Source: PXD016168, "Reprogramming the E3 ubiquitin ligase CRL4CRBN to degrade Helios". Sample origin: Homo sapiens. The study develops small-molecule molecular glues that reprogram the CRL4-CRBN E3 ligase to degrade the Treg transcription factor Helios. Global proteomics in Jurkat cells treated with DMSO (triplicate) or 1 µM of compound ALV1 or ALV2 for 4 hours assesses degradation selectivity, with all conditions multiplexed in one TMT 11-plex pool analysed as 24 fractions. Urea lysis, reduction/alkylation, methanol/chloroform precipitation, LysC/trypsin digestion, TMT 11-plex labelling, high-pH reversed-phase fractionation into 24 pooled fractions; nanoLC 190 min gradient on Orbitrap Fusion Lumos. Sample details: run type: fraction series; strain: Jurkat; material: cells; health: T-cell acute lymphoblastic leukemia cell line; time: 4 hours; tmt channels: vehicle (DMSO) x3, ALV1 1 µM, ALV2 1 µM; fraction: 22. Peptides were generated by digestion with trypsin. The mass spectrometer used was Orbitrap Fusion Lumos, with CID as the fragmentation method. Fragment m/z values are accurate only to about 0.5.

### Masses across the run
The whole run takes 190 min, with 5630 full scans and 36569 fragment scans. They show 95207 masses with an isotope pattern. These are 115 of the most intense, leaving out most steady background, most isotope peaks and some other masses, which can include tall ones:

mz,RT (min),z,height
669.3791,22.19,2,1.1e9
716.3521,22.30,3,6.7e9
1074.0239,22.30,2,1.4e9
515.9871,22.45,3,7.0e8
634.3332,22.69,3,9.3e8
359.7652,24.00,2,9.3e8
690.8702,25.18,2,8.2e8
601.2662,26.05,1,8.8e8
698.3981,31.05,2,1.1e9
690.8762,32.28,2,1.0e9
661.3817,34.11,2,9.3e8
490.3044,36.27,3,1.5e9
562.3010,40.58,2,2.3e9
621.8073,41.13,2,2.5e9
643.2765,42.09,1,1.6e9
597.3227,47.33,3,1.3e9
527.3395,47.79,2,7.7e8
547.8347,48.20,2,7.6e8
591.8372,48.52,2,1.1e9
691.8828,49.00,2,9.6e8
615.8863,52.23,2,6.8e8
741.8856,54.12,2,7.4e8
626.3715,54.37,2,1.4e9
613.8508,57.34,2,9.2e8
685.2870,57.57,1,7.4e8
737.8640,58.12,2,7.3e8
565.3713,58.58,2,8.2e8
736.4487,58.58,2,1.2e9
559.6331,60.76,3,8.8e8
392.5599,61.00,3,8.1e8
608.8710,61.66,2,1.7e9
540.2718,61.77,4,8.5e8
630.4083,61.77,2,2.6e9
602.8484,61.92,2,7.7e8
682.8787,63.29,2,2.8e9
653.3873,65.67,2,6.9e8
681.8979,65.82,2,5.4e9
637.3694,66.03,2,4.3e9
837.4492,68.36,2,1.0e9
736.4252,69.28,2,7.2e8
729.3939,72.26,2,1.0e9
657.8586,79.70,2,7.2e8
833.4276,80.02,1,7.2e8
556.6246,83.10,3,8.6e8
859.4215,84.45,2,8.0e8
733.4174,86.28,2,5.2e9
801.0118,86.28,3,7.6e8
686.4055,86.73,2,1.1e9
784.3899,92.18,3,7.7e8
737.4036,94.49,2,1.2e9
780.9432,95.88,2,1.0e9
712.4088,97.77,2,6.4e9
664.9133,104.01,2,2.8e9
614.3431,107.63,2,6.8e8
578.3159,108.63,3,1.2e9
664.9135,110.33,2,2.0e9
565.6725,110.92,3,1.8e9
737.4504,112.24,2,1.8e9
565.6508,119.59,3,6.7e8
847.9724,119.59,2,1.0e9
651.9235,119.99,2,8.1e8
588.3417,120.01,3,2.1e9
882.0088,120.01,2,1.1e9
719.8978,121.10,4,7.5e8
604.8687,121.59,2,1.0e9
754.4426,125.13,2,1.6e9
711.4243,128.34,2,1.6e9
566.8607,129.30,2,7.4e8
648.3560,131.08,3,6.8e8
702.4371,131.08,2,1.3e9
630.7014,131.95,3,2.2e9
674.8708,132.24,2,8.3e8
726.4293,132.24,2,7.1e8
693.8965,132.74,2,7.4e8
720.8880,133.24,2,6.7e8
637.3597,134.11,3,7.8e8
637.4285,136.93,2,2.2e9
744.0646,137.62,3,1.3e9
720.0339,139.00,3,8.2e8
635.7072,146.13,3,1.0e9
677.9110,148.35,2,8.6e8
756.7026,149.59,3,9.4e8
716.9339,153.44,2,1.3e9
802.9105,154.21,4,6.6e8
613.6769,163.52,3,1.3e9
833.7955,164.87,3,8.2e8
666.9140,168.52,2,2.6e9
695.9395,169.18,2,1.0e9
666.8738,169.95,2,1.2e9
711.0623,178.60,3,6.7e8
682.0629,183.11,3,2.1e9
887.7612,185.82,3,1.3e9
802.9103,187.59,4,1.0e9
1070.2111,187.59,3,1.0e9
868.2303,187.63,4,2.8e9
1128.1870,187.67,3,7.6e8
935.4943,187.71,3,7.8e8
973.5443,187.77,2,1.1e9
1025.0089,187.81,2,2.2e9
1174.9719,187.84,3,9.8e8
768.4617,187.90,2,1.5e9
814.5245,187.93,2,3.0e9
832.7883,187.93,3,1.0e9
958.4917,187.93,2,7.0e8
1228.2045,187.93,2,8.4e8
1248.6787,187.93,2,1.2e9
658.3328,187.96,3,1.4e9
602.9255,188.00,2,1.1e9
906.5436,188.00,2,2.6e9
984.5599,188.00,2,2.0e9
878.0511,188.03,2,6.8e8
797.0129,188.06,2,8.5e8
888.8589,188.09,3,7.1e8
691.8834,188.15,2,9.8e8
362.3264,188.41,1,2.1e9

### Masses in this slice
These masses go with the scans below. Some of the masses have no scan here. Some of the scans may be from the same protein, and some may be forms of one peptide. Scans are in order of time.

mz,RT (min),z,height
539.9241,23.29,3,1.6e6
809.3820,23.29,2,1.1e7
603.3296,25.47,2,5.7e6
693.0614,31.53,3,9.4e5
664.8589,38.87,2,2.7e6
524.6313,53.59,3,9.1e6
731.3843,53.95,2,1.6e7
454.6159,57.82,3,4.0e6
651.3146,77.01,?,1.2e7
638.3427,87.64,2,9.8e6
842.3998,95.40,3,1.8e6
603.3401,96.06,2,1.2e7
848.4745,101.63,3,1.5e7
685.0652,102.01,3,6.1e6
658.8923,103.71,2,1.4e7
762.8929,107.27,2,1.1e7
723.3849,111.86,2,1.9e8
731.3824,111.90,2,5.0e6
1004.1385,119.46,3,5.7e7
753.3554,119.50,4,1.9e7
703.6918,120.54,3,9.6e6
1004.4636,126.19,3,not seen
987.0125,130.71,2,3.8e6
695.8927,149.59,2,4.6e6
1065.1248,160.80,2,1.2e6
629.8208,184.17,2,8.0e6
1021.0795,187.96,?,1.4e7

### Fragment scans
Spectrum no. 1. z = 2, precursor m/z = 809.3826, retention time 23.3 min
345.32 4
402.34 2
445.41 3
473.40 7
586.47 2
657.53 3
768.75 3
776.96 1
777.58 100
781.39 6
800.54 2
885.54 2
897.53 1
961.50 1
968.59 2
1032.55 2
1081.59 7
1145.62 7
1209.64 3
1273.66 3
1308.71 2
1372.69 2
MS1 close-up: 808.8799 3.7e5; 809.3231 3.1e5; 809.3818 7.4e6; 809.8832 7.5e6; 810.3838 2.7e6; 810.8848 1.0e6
Fragment assignments: [(586.47, "y5"), (961.50, "y8"), (1145.62, "y10"), (1273.66, "y12"), (345.32, "b1"), (402.34, "b2"), (473.40, "b3"), (657.53, "b5"), (885.54, "b7"), (1032.55, "b8"), (1372.69, "b11"), (445.41, "a3"), (800.54, "precursor-H2O++")]
Assignment: [+229.1629]-DGAPSPMM[+15.9949]PNEAR (good); [+229.1629]-DGAPSPM[+15.9949]MPNEAR (speculative)
The doubt is over which residue is modified.
Protein: DNA-directed RNA polymerase II subunit RPB2 (POLR2B, P30876)

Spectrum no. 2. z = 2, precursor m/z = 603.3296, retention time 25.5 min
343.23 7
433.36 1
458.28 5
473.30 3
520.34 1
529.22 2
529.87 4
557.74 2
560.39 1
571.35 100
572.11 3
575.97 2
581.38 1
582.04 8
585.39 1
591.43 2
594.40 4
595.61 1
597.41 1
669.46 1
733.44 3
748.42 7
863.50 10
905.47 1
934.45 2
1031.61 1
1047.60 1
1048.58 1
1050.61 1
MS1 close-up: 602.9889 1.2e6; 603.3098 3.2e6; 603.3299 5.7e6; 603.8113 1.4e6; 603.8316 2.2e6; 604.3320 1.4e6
Fragment assignments: [(473.30, "y4"), (733.44, "b5"), (594.40, "precursor-H2O++")]
Assignment: [+229.1629]-GLM[+15.9949]GEANIR (good)
Protein: General transcription factor 3C polypeptide 3 (GTF3C3, Q9Y5Q9)

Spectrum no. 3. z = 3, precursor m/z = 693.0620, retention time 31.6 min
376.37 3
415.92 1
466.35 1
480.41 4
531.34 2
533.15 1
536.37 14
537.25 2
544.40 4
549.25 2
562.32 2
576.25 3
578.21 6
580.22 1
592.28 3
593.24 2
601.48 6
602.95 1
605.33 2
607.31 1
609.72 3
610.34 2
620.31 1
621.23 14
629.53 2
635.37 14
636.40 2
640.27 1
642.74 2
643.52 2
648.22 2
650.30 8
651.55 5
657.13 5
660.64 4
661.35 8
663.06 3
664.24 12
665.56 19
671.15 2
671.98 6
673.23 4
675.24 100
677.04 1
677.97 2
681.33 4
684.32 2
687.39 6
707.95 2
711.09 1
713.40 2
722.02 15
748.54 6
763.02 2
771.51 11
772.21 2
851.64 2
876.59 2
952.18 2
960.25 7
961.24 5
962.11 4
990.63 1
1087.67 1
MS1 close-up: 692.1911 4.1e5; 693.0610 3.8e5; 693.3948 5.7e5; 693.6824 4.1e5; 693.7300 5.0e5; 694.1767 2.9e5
Fragment assignments: [(376.37, "y1"), (536.37, "y2"), (635.37, "y3"), (748.54, "y4"), (480.41, "b4++"), (544.40, "b5++"), (601.48, "b6++"), (665.56, "b7++"), (722.02, "b8++"), (771.51, "b9++"), (537.25, "y2 isotope"), (636.40, "y3 isotope")]
Assignment: [+229.1629]-K[+229.1629]NEEQNQLVC[+57.0215]K[+229.1629] (firm)
Protein: Protein BCAP (ODF2L, Q9ULJ1)

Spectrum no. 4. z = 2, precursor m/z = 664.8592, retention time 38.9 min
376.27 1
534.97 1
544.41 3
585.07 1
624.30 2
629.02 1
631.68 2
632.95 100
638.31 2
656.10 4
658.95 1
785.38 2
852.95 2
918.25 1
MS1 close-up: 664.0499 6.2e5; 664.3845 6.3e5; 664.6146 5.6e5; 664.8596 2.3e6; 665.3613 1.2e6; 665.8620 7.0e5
Fragment assignments: [(544.41, "y3"), (785.38, "b4"), (656.10, "precursor-H2O++")]
Assignment: [+229.1629]-NYMM[+15.9949]PAK[+229.1629] (fair); [+229.1629]-NYM[+15.9949]MPAK[+229.1629] (speculative)
The doubt is over which residue is modified.
Protein: Leucine--tRNA ligase, cytoplasmic (LARS1, Q9P2J5)

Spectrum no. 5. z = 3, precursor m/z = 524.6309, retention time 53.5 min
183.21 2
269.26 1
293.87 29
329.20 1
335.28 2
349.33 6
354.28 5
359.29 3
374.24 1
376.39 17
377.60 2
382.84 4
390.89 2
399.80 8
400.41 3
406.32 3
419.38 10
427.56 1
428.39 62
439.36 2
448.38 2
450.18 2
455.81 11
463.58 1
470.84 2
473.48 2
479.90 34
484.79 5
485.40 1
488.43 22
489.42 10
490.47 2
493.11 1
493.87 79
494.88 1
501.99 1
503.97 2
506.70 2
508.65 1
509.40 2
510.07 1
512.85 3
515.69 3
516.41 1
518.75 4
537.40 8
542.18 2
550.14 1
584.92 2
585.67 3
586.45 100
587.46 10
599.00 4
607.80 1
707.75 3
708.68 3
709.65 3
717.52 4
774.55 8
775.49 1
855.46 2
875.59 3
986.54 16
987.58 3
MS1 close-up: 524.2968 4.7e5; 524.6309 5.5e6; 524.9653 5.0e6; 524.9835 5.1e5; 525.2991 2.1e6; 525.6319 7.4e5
Fragment assignments: [(376.39, "y1"), (489.42, "y2"), (586.45, "y3"), (293.87, "y3++"), (717.52, "y4"), (774.55, "y5"), (875.59, "y6"), (400.41, "b2"), (537.40, "b3"), (349.33, "b4++"), (399.80, "b5++"), (855.46, "b6"), (428.39, "b6++"), (986.54, "b7"), (493.87, "b7++"), (599.00, "b9++"), (419.38, "b6-H2O++"), (484.79, "b7-H2O++"), (490.47, "y2 isotope"), (587.46, "y3 isotope"), (775.49, "y5 isotope"), (987.58, "b7 isotope")]
Assignment: [+229.1629]-GLHC[+57.0215]TGMPIK[+229.1629] (firm)
Protein: Leucine--tRNA ligase, cytoplasmic (LARS1, Q9P2J5)

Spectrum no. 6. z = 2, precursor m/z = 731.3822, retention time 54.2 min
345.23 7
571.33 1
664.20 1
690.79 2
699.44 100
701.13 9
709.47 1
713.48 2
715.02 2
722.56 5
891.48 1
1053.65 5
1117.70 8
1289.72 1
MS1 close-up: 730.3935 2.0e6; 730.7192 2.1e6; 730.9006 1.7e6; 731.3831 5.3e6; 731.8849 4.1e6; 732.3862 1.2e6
Fragment assignments: [(891.48, "y7"), (1117.70, "y9"), (345.23, "b1"), (571.33, "b3"), (699.44, "b4"), (722.56, "precursor-H2O++")]
Assignment: [+229.1629]-DPEQLM[+15.9949]NTLR (good)
Protein: DNA-directed RNA polymerase II subunit RPB2 (POLR2B, P30876)

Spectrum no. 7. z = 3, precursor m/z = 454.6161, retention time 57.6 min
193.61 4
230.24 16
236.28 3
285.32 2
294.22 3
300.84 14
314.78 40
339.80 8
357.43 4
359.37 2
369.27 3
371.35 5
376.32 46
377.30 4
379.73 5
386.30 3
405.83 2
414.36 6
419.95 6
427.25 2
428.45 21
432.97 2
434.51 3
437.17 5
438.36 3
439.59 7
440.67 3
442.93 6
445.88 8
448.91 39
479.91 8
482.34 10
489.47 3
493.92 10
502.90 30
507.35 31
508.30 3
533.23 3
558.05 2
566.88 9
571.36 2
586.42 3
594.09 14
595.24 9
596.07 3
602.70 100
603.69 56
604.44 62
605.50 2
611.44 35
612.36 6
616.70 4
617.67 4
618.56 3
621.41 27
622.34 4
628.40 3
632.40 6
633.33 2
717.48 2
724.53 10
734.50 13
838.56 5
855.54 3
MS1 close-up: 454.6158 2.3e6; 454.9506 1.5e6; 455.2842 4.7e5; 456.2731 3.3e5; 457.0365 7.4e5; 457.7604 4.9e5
Fragment assignments: [(376.32, "y1"), (507.35, "y2"), (621.41, "y3"), (734.50, "y4"), (386.30, "b1"), (628.40, "b3"), (314.78, "b3++"), (371.35, "b4++"), (855.54, "b5"), (428.45, "b5++"), (493.92, "b6++"), (482.34, "b2-NH3"), (611.44, "b3-NH3"), (724.53, "b4-NH3"), (448.91, "precursor-H2O+++"), (377.30, "y1 isotope"), (508.30, "y2 isotope"), (612.36, "b3-NH3 isotope"), (622.34, "y3 isotope")]
Assignment: [+229.1629]-RLEINMK[+229.1629] (firm)
Protein: Mixed lineage kinase domain-like protein (MLKL, Q8NB16)

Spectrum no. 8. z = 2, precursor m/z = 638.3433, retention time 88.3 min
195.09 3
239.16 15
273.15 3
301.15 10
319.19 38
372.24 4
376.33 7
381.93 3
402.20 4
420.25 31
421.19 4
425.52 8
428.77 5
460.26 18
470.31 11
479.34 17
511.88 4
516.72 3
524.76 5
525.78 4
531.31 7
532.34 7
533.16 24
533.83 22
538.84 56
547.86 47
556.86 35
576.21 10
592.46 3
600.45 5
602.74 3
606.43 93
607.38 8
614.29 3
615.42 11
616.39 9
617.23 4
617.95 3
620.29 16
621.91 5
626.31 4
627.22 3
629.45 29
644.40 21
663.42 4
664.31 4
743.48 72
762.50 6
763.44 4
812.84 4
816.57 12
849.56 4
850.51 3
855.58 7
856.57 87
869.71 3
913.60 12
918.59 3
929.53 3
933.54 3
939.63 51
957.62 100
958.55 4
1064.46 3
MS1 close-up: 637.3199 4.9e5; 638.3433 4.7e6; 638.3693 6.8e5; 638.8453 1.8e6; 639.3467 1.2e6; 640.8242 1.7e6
Fragment assignments: [(319.19, "y2"), (420.25, "y3"), (533.16, "y4"), (816.57, "y7"), (460.26, "b2"), (531.31, "b3"), (644.40, "b4"), (743.48, "b5"), (856.57, "b6"), (957.62, "b7"), (547.86, "b8++"), (301.15, "y2-H2O"), (402.20, "y3-H2O"), (614.29, "y5-H2O"), (913.60, "y8-H2O"), (626.31, "b4-H2O"), (939.63, "b7-H2O"), (629.45, "precursor-H2O++"), (421.19, "y3 isotope"), (958.55, "b7 isotope")]
Assignment: [+229.1629]-DDALVITHY (firm)
Protein: Zinc finger protein ZPR1 (ZPR1, O75312)

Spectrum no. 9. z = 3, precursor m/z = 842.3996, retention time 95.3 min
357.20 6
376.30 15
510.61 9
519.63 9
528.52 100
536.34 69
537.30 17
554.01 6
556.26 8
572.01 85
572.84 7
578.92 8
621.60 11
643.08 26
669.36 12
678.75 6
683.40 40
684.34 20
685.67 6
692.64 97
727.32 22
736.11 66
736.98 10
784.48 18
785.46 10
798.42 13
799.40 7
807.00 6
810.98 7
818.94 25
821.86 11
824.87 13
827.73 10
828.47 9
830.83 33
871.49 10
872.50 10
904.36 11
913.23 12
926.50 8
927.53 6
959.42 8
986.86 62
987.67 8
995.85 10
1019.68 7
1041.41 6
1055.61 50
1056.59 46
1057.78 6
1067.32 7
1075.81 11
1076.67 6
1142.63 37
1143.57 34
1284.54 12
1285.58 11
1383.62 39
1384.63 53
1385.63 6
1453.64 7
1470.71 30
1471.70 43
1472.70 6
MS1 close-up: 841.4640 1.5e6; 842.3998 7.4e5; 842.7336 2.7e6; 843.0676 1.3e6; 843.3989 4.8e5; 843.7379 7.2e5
Fragment assignments: [(376.30, "y1"), (536.34, "y2"), (683.40, "y3"), (784.48, "y4"), (871.49, "y5"), (1055.61, "y7"), (528.52, "y7++"), (1142.63, "y8"), (572.01, "y8++"), (621.60, "y9++"), (685.67, "y10++"), (357.20, "b3"), (556.26, "b5"), (669.36, "b6"), (798.42, "b7"), (926.50, "b8"), (1041.41, "b9"), (578.92, "b10++"), (1284.54, "b11"), (643.08, "b11++"), (1383.62, "b12"), (692.64, "b12++"), (1470.71, "b13"), (736.11, "b13++"), (827.73, "b15++"), (995.85, "b18++"), (1075.81, "b19++"), (1453.64, "b13-NH3"), (818.94, "b15-H2O++"), (913.23, "b17-H2O++"), (727.32, "b13-H2O++ or b13-NH3++"), (537.30, "y2 isotope"), (684.34, "y3 isotope"), (785.46, "y4 isotope"), (799.40, "b7 isotope"), (1143.57, "y8 isotope"), (1285.58, "b11 isotope")]
Assignment: C[+57.0215]PVAQLEQDDQVSPSSTFC[+57.0215]K[+229.1629] (firm)
Protein: Beta-arrestin-2 (ARRB2, P32121)

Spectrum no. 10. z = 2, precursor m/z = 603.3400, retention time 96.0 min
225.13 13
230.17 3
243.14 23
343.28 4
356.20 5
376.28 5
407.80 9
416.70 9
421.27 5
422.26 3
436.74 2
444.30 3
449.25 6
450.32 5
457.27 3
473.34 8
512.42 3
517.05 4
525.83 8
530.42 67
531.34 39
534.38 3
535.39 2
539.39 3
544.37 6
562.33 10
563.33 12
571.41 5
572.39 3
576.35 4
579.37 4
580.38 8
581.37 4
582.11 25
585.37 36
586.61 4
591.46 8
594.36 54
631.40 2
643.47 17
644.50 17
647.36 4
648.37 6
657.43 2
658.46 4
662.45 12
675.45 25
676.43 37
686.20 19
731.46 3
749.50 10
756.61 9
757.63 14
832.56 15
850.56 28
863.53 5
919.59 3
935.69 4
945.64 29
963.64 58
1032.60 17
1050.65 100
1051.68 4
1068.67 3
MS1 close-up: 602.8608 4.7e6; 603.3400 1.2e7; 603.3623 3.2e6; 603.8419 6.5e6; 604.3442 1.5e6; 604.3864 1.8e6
Fragment assignments: [(243.14, "y2"), (356.20, "y3"), (457.27, "y4"), (544.37, "y5"), (863.53, "y8"), (343.28, "b1"), (444.30, "b2"), (591.46, "b3"), (662.45, "b4"), (749.50, "b5"), (850.56, "b6"), (963.64, "b7"), (1050.65, "b8"), (225.13, "y2-H2O"), (644.50, "b4-H2O"), (731.46, "b5-H2O"), (832.56, "b6-H2O"), (945.64, "b7-H2O"), (1032.60, "b8-H2O"), (563.33, "a3"), (935.69, "a7"), (594.36, "precursor-H2O++"), (1051.68, "b8 isotope")]
Assignment: [+229.1629]-LTFASTLSH (firm)
Protein: DNA-directed RNA polymerase II subunit RPB2 (POLR2B, P30876)

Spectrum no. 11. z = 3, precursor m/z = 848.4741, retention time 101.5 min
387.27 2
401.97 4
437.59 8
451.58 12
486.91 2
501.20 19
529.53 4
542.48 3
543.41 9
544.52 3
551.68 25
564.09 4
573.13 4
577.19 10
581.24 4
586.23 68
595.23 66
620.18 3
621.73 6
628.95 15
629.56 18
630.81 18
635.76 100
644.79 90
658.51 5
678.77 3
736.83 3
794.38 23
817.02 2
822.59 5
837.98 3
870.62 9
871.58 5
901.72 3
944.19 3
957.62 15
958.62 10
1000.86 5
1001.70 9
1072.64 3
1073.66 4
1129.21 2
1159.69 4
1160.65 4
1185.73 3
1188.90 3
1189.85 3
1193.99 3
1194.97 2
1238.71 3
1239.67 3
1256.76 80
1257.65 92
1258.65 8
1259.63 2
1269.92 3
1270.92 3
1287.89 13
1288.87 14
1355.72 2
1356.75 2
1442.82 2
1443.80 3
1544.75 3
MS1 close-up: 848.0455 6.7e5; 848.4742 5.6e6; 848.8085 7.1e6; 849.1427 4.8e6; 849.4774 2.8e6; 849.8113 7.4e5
Fragment assignments: [(543.41, "y5"), (658.51, "y6"), (870.62, "y8"), (957.62, "y9"), (1072.64, "y10"), (1159.69, "y11"), (1256.76, "y12"), (628.95, "y12++"), (1355.72, "y13"), (1442.82, "y14"), (401.97, "b4++"), (901.72, "b5"), (451.58, "b5++"), (1000.86, "b6"), (501.20, "b6++"), (551.68, "b7++"), (1188.90, "b8"), (595.23, "b8++"), (1287.89, "b9"), (644.79, "b9++"), (794.38, "b12++"), (1238.71, "y12-H2O"), (1239.67, "y12-NH3"), (586.23, "b8-H2O++"), (1269.92, "b9-H2O"), (635.76, "b9-H2O++"), (544.52, "y5 isotope"), (958.62, "y9 isotope"), (1189.85, "b8 isotope")]
Assignment: [+229.1629]-K[+229.1629]GTGVVTSVPSDSPDDIAALR (firm)
Protein: Leucine--tRNA ligase, cytoplasmic (LARS1, Q9P2J5)

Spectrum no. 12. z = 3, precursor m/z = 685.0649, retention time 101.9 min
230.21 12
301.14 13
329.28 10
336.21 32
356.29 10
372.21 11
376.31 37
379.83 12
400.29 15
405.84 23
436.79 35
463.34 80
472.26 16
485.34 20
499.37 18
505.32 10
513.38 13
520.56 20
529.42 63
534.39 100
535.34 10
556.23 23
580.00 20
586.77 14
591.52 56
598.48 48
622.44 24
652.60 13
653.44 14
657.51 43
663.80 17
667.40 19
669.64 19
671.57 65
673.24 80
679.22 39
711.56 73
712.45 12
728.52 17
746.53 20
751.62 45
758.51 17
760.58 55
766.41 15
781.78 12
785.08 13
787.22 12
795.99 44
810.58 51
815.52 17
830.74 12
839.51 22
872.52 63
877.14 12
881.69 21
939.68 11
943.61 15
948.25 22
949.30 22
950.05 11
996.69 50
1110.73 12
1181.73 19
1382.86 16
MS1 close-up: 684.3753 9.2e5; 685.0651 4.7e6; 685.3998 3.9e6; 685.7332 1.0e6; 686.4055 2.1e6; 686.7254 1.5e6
Fragment assignments: [(376.31, "y1"), (463.34, "y2"), (534.39, "y3"), (671.57, "y4"), (336.21, "y4++"), (758.51, "y5"), (379.83, "y5++"), (815.52, "y6"), (872.52, "y7"), (436.79, "y7++"), (943.61, "y8"), (472.26, "y8++"), (529.42, "y9++"), (586.77, "y10++"), (622.44, "y11++"), (728.52, "y13++"), (785.08, "y14++"), (877.14, "y16++"), (301.14, "b1"), (372.21, "b2"), (485.34, "b3"), (598.48, "b4"), (711.56, "b5"), (810.58, "b6"), (405.84, "b6++"), (881.69, "b7"), (996.69, "b8"), (1110.73, "b9"), (556.23, "b9++"), (1181.73, "b10"), (591.52, "b10++"), (1382.86, "b13"), (760.58, "b14++"), (795.99, "b15++"), (839.51, "b16++"), (653.44, "y4-H2O"), (751.62, "b14-H2O++"), (787.22, "b15-H2O++"), (830.74, "b16-H2O++"), (679.22, "precursor-H2O+++"), (535.34, "y3 isotope"), (712.45, "b5 isotope")]
Assignment: [+229.1629]-AALILVADNAGGSHASK[+229.1629] (firm)
Protein: Interferon regulatory factor 2-binding protein 2 (IRF2BP2, Q7Z5L9)

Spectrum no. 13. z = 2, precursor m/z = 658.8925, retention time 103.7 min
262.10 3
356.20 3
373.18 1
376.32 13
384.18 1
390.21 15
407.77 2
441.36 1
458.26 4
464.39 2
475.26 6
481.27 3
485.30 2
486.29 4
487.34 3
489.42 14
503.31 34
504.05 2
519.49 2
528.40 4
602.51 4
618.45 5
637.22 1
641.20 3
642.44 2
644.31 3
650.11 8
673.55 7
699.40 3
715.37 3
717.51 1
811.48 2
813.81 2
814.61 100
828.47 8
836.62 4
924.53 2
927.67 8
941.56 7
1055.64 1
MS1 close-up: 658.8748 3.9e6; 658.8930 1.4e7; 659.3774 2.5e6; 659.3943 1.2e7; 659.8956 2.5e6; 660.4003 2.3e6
Fragment assignments: [(376.32, "y1"), (489.42, "y2"), (618.45, "y3"), (814.61, "y5"), (407.77, "y5++"), (927.67, "y6"), (528.40, "y7++"), (262.10, "b2"), (390.21, "b3"), (503.31, "b4"), (699.40, "b6"), (828.47, "b7"), (941.56, "b8"), (373.18, "b3-NH3"), (485.30, "b4-H2O"), (486.29, "b4-NH3"), (811.48, "b7-NH3"), (924.53, "b8-NH3"), (475.26, "a4"), (650.11, "precursor-H2O++")]
Assignment: FNQLPVELK[+229.1629] (firm)
Protein: Palmitoyl-protein thioesterase ABHD10, mitochondrial (ABHD10, Q9NUJ1)

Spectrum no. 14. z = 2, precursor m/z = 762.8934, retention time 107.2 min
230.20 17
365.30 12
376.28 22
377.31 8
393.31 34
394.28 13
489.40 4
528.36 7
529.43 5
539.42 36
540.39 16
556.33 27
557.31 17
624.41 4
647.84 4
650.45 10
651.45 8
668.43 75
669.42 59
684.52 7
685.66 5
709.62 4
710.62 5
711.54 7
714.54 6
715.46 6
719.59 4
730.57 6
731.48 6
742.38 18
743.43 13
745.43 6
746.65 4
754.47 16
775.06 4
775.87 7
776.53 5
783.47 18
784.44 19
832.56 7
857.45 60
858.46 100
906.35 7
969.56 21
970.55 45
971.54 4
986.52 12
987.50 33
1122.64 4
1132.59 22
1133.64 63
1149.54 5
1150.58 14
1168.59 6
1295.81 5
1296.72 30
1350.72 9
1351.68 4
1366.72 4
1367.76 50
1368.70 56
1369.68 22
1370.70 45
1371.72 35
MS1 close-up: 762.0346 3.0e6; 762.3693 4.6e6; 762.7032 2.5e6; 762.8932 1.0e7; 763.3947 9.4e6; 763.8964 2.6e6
Fragment assignments: [(376.28, "y1"), (539.42, "y2"), (668.43, "y3"), (783.47, "y4"), (969.56, "y5"), (1132.59, "y6"), (393.31, "b1"), (556.33, "b2"), (742.38, "b3"), (857.45, "b4"), (986.52, "b5"), (1149.54, "b6"), (650.45, "y3-H2O"), (365.30, "a1"), (528.36, "a2"), (714.54, "a3"), (377.31, "y1 isotope"), (394.28, "b1 isotope"), (540.39, "y2 isotope")]
Assignment: [+229.1629]-YYWDEYK[+229.1629] (firm)
Protein: E3 ubiquitin-protein ligase RNF123 (RNF123, Q5XPI4)

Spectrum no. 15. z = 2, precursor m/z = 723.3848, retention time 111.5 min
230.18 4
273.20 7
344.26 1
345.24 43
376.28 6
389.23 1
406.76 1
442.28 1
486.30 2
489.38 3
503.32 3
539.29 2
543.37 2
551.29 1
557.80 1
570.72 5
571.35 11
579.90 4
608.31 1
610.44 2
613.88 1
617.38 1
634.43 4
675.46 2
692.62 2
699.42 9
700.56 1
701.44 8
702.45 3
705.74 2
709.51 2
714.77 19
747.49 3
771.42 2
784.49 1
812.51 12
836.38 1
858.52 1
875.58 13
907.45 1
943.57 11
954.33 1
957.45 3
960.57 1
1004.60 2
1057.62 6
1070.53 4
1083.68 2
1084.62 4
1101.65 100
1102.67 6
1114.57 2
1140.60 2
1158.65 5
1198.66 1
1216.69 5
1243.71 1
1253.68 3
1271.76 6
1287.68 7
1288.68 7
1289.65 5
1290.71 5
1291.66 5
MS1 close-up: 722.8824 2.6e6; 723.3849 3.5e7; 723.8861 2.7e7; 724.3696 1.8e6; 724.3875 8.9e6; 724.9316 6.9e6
Relative to scan 6, this peptide measures about 15.99 Da lighter. Recurring here: scan 6's b1, b3 and b4. Shifted by that mass: scan 6's y7 to 875.58, y9 to 1101.65.
Fragment assignments: [(503.32, "y4"), (634.43, "y5"), (747.49, "y6"), (875.58, "y7"), (1101.65, "y9"), (345.24, "b1"), (571.35, "b3"), (699.42, "b4"), (812.51, "b5"), (943.57, "b6"), (1057.62, "b7"), (1158.65, "b8"), (1271.76, "b9"), (486.30, "y4-NH3"), (1084.62, "y9-NH3"), (1140.60, "b8-H2O"), (1253.68, "b9-H2O"), (543.37, "a3"), (714.77, "precursor-H2O++"), (700.56, "b4 isotope"), (1102.67, "y9 isotope")]
Assignment: [+229.1629]-DPEQLMNTLR (firm)
Protein: DNA-directed RNA polymerase II subunit RPB2 (POLR2B, P30876)

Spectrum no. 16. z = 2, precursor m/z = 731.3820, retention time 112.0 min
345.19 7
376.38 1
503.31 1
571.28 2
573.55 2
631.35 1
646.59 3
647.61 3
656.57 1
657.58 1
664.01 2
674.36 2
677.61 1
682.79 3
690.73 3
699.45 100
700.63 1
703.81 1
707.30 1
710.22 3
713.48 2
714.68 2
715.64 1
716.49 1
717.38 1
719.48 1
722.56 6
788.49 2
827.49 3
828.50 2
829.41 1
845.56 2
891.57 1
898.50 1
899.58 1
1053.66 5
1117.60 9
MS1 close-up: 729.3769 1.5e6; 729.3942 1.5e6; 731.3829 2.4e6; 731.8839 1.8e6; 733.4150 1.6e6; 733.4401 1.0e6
Same precursor as scan 6, but 58 min later. The peaks in common include scan 6's b1, b4 and y9.
Fragment assignments: [(1117.60, "y9"), (345.19, "b1"), (699.45, "b4"), (722.56, "precursor-H2O++"), (700.63, "b4 isotope")]
Assignment: [+229.1629]-DPEQLM[+15.9949]NTLR (good)
Protein: DNA-directed RNA polymerase II subunit RPB2 (POLR2B, P30876)

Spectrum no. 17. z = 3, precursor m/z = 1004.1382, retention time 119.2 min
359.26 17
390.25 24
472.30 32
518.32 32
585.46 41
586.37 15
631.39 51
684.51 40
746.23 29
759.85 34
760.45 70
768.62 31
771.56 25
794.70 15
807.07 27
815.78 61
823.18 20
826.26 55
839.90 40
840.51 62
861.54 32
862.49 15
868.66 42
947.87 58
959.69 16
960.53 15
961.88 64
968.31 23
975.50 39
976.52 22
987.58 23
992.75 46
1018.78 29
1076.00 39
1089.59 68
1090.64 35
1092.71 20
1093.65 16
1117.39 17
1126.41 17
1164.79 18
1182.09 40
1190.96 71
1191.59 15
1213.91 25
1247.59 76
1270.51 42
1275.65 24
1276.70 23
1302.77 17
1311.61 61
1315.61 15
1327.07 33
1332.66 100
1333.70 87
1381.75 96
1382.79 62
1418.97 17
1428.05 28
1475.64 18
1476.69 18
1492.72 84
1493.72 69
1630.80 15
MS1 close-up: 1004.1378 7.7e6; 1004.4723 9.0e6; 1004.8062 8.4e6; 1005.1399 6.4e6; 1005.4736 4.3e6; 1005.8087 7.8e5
Fragment assignments: [(390.25, "y4"), (518.32, "y5"), (631.39, "y6"), (760.45, "y7"), (861.54, "y8"), (975.50, "y9"), (1089.59, "y10"), (1275.65, "y11"), (1332.66, "y12"), (1492.72, "y13"), (815.78, "y14++"), (1213.91, "y21++"), (1270.51, "y22++"), (1327.07, "y23++"), (359.26, "b1"), (472.30, "b2"), (585.46, "b3"), (684.51, "b4"), (771.56, "b5"), (1092.71, "b8"), (1381.75, "b10"), (759.85, "b11++"), (839.90, "b12++"), (868.66, "b13++"), (961.88, "b14++"), (1018.78, "b15++"), (1126.41, "b17++"), (1190.96, "b18++"), (1418.97, "b23++"), (1315.61, "y12-NH3"), (1475.64, "y13-NH3"), (987.58, "b7-H2O"), (586.37, "b3 isotope"), (862.49, "y8 isotope"), (976.52, "y9 isotope"), (1090.64, "y10 isotope"), (1093.65, "b8 isotope"), (1276.70, "y11 isotope"), (1333.70, "y12 isotope"), (1382.79, "b10 isotope"), (1476.69, "y13-NH3 isotope"), (1493.72, "y13 isotope")]
Assignment: [+229.1629]-EIIVSSFSC[+57.0215]EHC[+57.0215]GWNNTEIQSAGR (firm)
Protein: Zinc finger protein ZPR1 (ZPR1, O75312)

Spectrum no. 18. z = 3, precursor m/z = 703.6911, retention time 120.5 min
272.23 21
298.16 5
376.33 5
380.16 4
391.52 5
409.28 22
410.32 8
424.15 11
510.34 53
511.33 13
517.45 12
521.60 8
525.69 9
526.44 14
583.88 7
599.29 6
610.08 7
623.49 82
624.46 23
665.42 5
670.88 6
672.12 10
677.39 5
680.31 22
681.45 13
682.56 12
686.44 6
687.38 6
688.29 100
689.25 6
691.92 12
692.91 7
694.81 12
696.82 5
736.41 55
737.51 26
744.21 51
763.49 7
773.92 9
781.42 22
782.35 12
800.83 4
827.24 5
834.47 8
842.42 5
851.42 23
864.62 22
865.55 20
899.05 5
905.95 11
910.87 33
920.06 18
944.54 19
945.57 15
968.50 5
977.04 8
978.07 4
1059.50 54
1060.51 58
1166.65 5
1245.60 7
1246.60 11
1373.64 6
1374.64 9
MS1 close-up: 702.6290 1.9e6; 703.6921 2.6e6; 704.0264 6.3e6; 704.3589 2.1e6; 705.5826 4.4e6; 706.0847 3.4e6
Fragment assignments: [(272.23, "y2"), (409.28, "y3"), (510.34, "y4"), (736.41, "y6"), (864.62, "y7"), (680.31, "b4"), (781.42, "b5"), (944.54, "b6"), (1059.50, "b7"), (1245.60, "b8"), (1373.64, "b9"), (687.38, "b9++"), (744.21, "b10++"), (851.42, "b12++"), (763.49, "b5-H2O"), (517.45, "b3 or y8-NH3++"), (525.69, "y8++ or y12-H2O+++"), (623.49, "y5 or b8++"), (410.32, "y3 isotope"), (511.33, "y4 isotope"), (681.45, "b4 isotope"), (737.51, "y6 isotope"), (782.35, "b5 isotope")]
Assignment: [+229.1629]-GETYTYDWQLITHPR (firm)
Protein: Dyslexia-associated protein KIAA0319-like protein (KIAA0319L, Q8IZA0)

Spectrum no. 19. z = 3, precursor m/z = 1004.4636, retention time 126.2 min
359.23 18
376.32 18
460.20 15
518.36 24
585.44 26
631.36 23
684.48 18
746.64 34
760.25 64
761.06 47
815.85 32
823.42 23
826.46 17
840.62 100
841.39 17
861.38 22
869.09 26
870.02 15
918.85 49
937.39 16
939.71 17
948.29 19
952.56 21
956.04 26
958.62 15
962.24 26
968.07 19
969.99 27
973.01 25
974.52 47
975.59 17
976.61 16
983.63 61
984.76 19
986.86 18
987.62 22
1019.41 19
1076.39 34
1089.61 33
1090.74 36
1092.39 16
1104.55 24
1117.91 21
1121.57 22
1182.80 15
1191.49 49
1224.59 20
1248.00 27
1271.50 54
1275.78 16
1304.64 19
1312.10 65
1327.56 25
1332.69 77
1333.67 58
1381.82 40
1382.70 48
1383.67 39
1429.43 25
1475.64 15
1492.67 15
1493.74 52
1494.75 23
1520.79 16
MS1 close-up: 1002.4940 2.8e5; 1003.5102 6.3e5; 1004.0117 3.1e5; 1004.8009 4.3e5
Fragment assignments: [(518.36, "y5"), (631.36, "y6"), (861.38, "y8"), (975.59, "y9"), (1090.74, "y10"), (1493.74, "y13"), (815.85, "y14++"), (1327.56, "y23++"), (359.23, "b1"), (585.44, "b3"), (684.48, "b4"), (1381.82, "b10"), (1019.41, "b15++"), (1076.39, "b16++"), (1191.49, "b18++"), (1248.00, "b19++"), (958.62, "y9-NH3"), (987.62, "b7-H2O"), (952.56, "b14-H2O++"), (1494.75, "y13 isotope")]
Assignment: [+229.1629]-EIIVSSFSC[+57.0215]EHC[+57.0215]GWN[+0.9840]NTEIQSAGR (tentative); [+229.1629]-EIIVSSFSC[+57.0215]EHC[+57.0215]GWNN[+0.9840]TEIQSAGR (speculative)
The doubt is over which residue is modified.
Protein: Zinc finger protein ZPR1 (ZPR1, O75312), if the peptide is right

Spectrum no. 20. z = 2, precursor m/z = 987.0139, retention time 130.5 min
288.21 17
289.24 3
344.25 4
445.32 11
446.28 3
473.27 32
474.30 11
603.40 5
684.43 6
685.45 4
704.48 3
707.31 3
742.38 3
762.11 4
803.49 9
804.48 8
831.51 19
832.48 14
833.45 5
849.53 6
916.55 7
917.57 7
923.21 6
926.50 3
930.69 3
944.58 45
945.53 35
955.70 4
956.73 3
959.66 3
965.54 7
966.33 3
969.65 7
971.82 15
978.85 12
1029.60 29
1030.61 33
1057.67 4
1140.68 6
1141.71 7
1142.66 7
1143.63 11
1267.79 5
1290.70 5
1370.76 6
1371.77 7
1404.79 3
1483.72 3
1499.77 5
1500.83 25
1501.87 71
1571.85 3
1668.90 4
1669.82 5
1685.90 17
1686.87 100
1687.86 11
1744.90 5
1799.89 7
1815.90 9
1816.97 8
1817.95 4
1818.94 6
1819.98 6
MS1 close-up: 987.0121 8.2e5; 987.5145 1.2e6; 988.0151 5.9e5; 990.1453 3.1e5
Fragment assignments: [(288.21, "y2"), (474.30, "y4"), (603.40, "y5"), (833.45, "y7"), (1029.60, "y9"), (1500.83, "y13"), (1686.87, "y15"), (344.25, "b2"), (473.27, "b3"), (684.43, "b5"), (831.51, "b6"), (944.58, "b7"), (1140.68, "b9"), (1370.76, "b11"), (1499.77, "b12"), (1685.90, "b14"), (1483.72, "y13-NH3"), (926.50, "b7-H2O"), (445.32, "a3"), (803.49, "a6"), (916.55, "a7"), (978.85, "precursor-NH3++"), (1371.77, "b11 isotope"), (1687.86, "y15 isotope")]
Assignment: [+229.1629]-GGEPNFLPVTEEADIR (firm)
Protein: Integral membrane protein 2A (ITM2A, O43736)

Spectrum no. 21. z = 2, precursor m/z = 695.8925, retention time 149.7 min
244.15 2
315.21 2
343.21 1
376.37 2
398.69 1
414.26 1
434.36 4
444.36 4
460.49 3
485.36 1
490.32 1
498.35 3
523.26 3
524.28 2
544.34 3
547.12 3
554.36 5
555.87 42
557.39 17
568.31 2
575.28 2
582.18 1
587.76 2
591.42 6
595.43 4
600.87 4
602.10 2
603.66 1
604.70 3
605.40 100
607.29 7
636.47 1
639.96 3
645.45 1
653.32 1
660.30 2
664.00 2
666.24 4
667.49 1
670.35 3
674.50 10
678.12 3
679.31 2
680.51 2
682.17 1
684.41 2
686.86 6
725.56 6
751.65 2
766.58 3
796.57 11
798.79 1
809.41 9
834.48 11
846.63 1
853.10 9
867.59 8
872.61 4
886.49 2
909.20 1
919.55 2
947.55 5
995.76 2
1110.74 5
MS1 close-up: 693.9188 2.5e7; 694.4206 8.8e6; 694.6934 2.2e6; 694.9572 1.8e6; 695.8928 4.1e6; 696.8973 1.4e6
Fragment assignments: [(524.28, "y4"), (595.43, "y5"), (834.48, "y8"), (947.55, "y9"), (444.36, "b2"), (557.39, "b3"), (725.56, "b5"), (796.57, "b6"), (867.59, "b7"), (995.76, "b8"), (1110.74, "b9")]
Assignment: [+229.1629]-TILPAAAQDVY (firm)
Protein: Dolichyl-diphosphooligosaccharide--protein glycosyltransferase subunit 1 (RPN1, P04843)

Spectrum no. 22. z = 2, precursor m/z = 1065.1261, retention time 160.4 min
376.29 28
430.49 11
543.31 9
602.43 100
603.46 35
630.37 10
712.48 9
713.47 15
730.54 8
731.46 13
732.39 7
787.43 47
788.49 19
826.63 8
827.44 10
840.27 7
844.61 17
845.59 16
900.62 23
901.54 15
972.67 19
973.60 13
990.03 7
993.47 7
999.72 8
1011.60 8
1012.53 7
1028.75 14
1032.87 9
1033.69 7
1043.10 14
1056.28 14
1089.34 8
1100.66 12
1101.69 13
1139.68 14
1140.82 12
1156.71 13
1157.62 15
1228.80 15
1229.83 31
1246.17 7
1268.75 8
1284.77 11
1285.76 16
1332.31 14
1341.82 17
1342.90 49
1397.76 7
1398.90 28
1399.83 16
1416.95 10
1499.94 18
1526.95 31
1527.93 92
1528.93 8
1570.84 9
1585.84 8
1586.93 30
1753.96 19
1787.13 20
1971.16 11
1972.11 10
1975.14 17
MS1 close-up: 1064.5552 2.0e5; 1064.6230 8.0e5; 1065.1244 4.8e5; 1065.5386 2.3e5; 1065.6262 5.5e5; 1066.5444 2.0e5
Fragment assignments: [(376.29, "y1"), (602.43, "y3"), (730.54, "y4"), (787.43, "y5"), (900.62, "y6"), (1028.75, "y7"), (1156.71, "y8"), (1284.77, "y9"), (1397.76, "y10"), (1585.84, "y12"), (430.49, "b2"), (543.31, "b3"), (630.37, "b4"), (731.46, "b5"), (844.61, "b6"), (972.67, "b7"), (1100.66, "b8"), (1228.80, "b9"), (1341.82, "b10"), (1398.90, "b11"), (1526.95, "b12"), (712.48, "y4-H2O"), (1011.60, "y7-NH3"), (1139.68, "y8-NH3"), (826.63, "b6-H2O"), (713.47, "b5-H2O or y4-NH3"), (603.46, "y3 isotope"), (732.39, "b5 isotope"), (788.49, "y5 isotope"), (901.54, "y6 isotope"), (973.60, "b7 isotope"), (1140.82, "y8-NH3 isotope"), (1399.83, "b11 isotope")]
Assignment: [+229.1629]-ISLSTLQQQLGQPEK[+229.1629] isolated at M+1 (good)
Protein: General transcription factor 3C polypeptide 3 (GTF3C3, Q9Y5Q9)

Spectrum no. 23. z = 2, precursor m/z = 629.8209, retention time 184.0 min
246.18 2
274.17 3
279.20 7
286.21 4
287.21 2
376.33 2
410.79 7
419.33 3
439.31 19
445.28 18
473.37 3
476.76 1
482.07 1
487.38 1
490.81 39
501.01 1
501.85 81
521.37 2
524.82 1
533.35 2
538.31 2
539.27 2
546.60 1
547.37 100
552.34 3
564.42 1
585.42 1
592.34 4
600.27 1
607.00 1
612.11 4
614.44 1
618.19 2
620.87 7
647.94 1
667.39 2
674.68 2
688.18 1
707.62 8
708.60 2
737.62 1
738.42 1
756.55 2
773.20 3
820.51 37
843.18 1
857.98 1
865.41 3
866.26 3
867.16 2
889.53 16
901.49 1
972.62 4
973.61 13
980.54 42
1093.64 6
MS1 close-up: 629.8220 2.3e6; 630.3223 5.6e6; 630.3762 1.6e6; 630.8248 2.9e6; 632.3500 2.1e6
Fragment assignments: [(279.20, "y2"), (439.31, "y3"), (552.34, "y4"), (592.34, "b3"), (820.51, "b5"), (980.54, "b6"), (1093.64, "b7"), (620.87, "precursor-H2O++")]
Assignment: [+229.1629]-QYADIC[+57.0215]LF (firm)
Protein: Beta-arrestin-2 (ARRB2, P32121) (or a close relative)

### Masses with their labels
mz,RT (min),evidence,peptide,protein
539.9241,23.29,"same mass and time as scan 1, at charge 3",[+229.1629]-DGAPSPMM[+15.9949]PNEAR (site uncertain),POLR2B
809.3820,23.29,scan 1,[+229.1629]-DGAPSPMM[+15.9949]PNEAR (site uncertain),POLR2B
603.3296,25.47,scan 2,[+229.1629]-GLM[+15.9949]GEANIR,GTF3C3
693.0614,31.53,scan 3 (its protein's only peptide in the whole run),[+229.1629]-K[+229.1629]NEEQNQLVC[+57.0215]K[+229.1629],ODF2L (rests on one peptide)
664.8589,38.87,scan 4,[+229.1629]-NYMM[+15.9949]PAK[+229.1629] (site uncertain),LARS1
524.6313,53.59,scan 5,[+229.1629]-GLHC[+57.0215]TGMPIK[+229.1629],LARS1
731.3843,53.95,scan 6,[+229.1629]-DPEQLM[+15.9949]NTLR,POLR2B
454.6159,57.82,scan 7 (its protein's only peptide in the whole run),[+229.1629]-RLEINMK[+229.1629],MLKL (rests on one peptide)
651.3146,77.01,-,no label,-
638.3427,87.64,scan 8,[+229.1629]-DDALVITHY,ZPR1
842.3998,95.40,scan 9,C[+57.0215]PVAQLEQDDQVSPSSTFC[+57.0215]K[+229.1629],ARRB2
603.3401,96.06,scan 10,[+229.1629]-LTFASTLSH,POLR2B
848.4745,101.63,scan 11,[+229.1629]-K[+229.1629]GTGVVTSVPSDSPDDIAALR,LARS1
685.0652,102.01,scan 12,[+229.1629]-AALILVADNAGGSHASK[+229.1629],IRF2BP2
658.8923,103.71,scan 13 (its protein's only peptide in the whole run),FNQLPVELK[+229.1629],ABHD10 (rests on one peptide)
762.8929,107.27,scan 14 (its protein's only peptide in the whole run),[+229.1629]-YYWDEYK[+229.1629],RNF123 (rests on one peptide)
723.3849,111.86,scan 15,[+229.1629]-DPEQLMNTLR,POLR2B
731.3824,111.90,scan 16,[+229.1629]-DPEQLM[+15.9949]NTLR,POLR2B
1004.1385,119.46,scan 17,[+229.1629]-EIIVSSFSC[+57.0215]EHC[+57.0215]GWNNTEIQSAGR,ZPR1
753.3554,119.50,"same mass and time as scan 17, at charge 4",[+229.1629]-EIIVSSFSC[+57.0215]EHC[+57.0215]GWNNTEIQSAGR,ZPR1
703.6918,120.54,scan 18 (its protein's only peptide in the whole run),[+229.1629]-GETYTYDWQLITHPR,KIAA0319L (rests on one peptide)
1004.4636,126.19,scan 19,[+229.1629]-EIIVSSFSC[+57.0215]EHC[+57.0215]GWN[+0.9840]NTEIQSAGR (only a guess),"ZPR1, if the peptide is right"
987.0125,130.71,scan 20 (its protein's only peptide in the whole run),[+229.1629]-GGEPNFLPVTEEADIR,ITM2A (rests on one peptide)
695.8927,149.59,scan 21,[+229.1629]-TILPAAAQDVY,RPN1
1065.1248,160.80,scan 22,[+229.1629]-ISLSTLQQQLGQPEK[+229.1629] isolated at M+1,GTF3C3
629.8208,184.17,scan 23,[+229.1629]-QYADIC[+57.0215]LF,ARRB2 (or a close relative)
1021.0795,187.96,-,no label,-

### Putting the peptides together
- Scans 1, 6, 10, 15 and 16: 3 peptides of DNA-directed RNA polymerase II subunit RPB2 (POLR2B, P30876). These scans cover residues 102-114, 473-481 and 579-588 of its 1174 residues.
- Scans 2 and 22: 2 peptides of General transcription factor 3C polypeptide 3 (GTF3C3, Q9Y5Q9). These scans cover residues 151-159 and 494-508 of its 886 residues.
- Scans 4, 5 and 11: 3 peptides of Leucine--tRNA ligase, cytoplasmic (LARS1, Q9P2J5). These scans cover residues 89-98, 384-404 and 915-921 of its 1176 residues.
- Scans 8 and 17: 2 peptides of Zinc finger protein ZPR1 (ZPR1, O75312). These scans cover residues 72-95 and 214-222 of its 459 residues. Scan 19 may belong here too.
- Scans 9 and 23: 2 peptides of Beta-arrestin-2 (ARRB2, P32121). These scans cover residues 238-245 and 252-271 of its 409 residues. 1 of the peptides could also come from a close relative.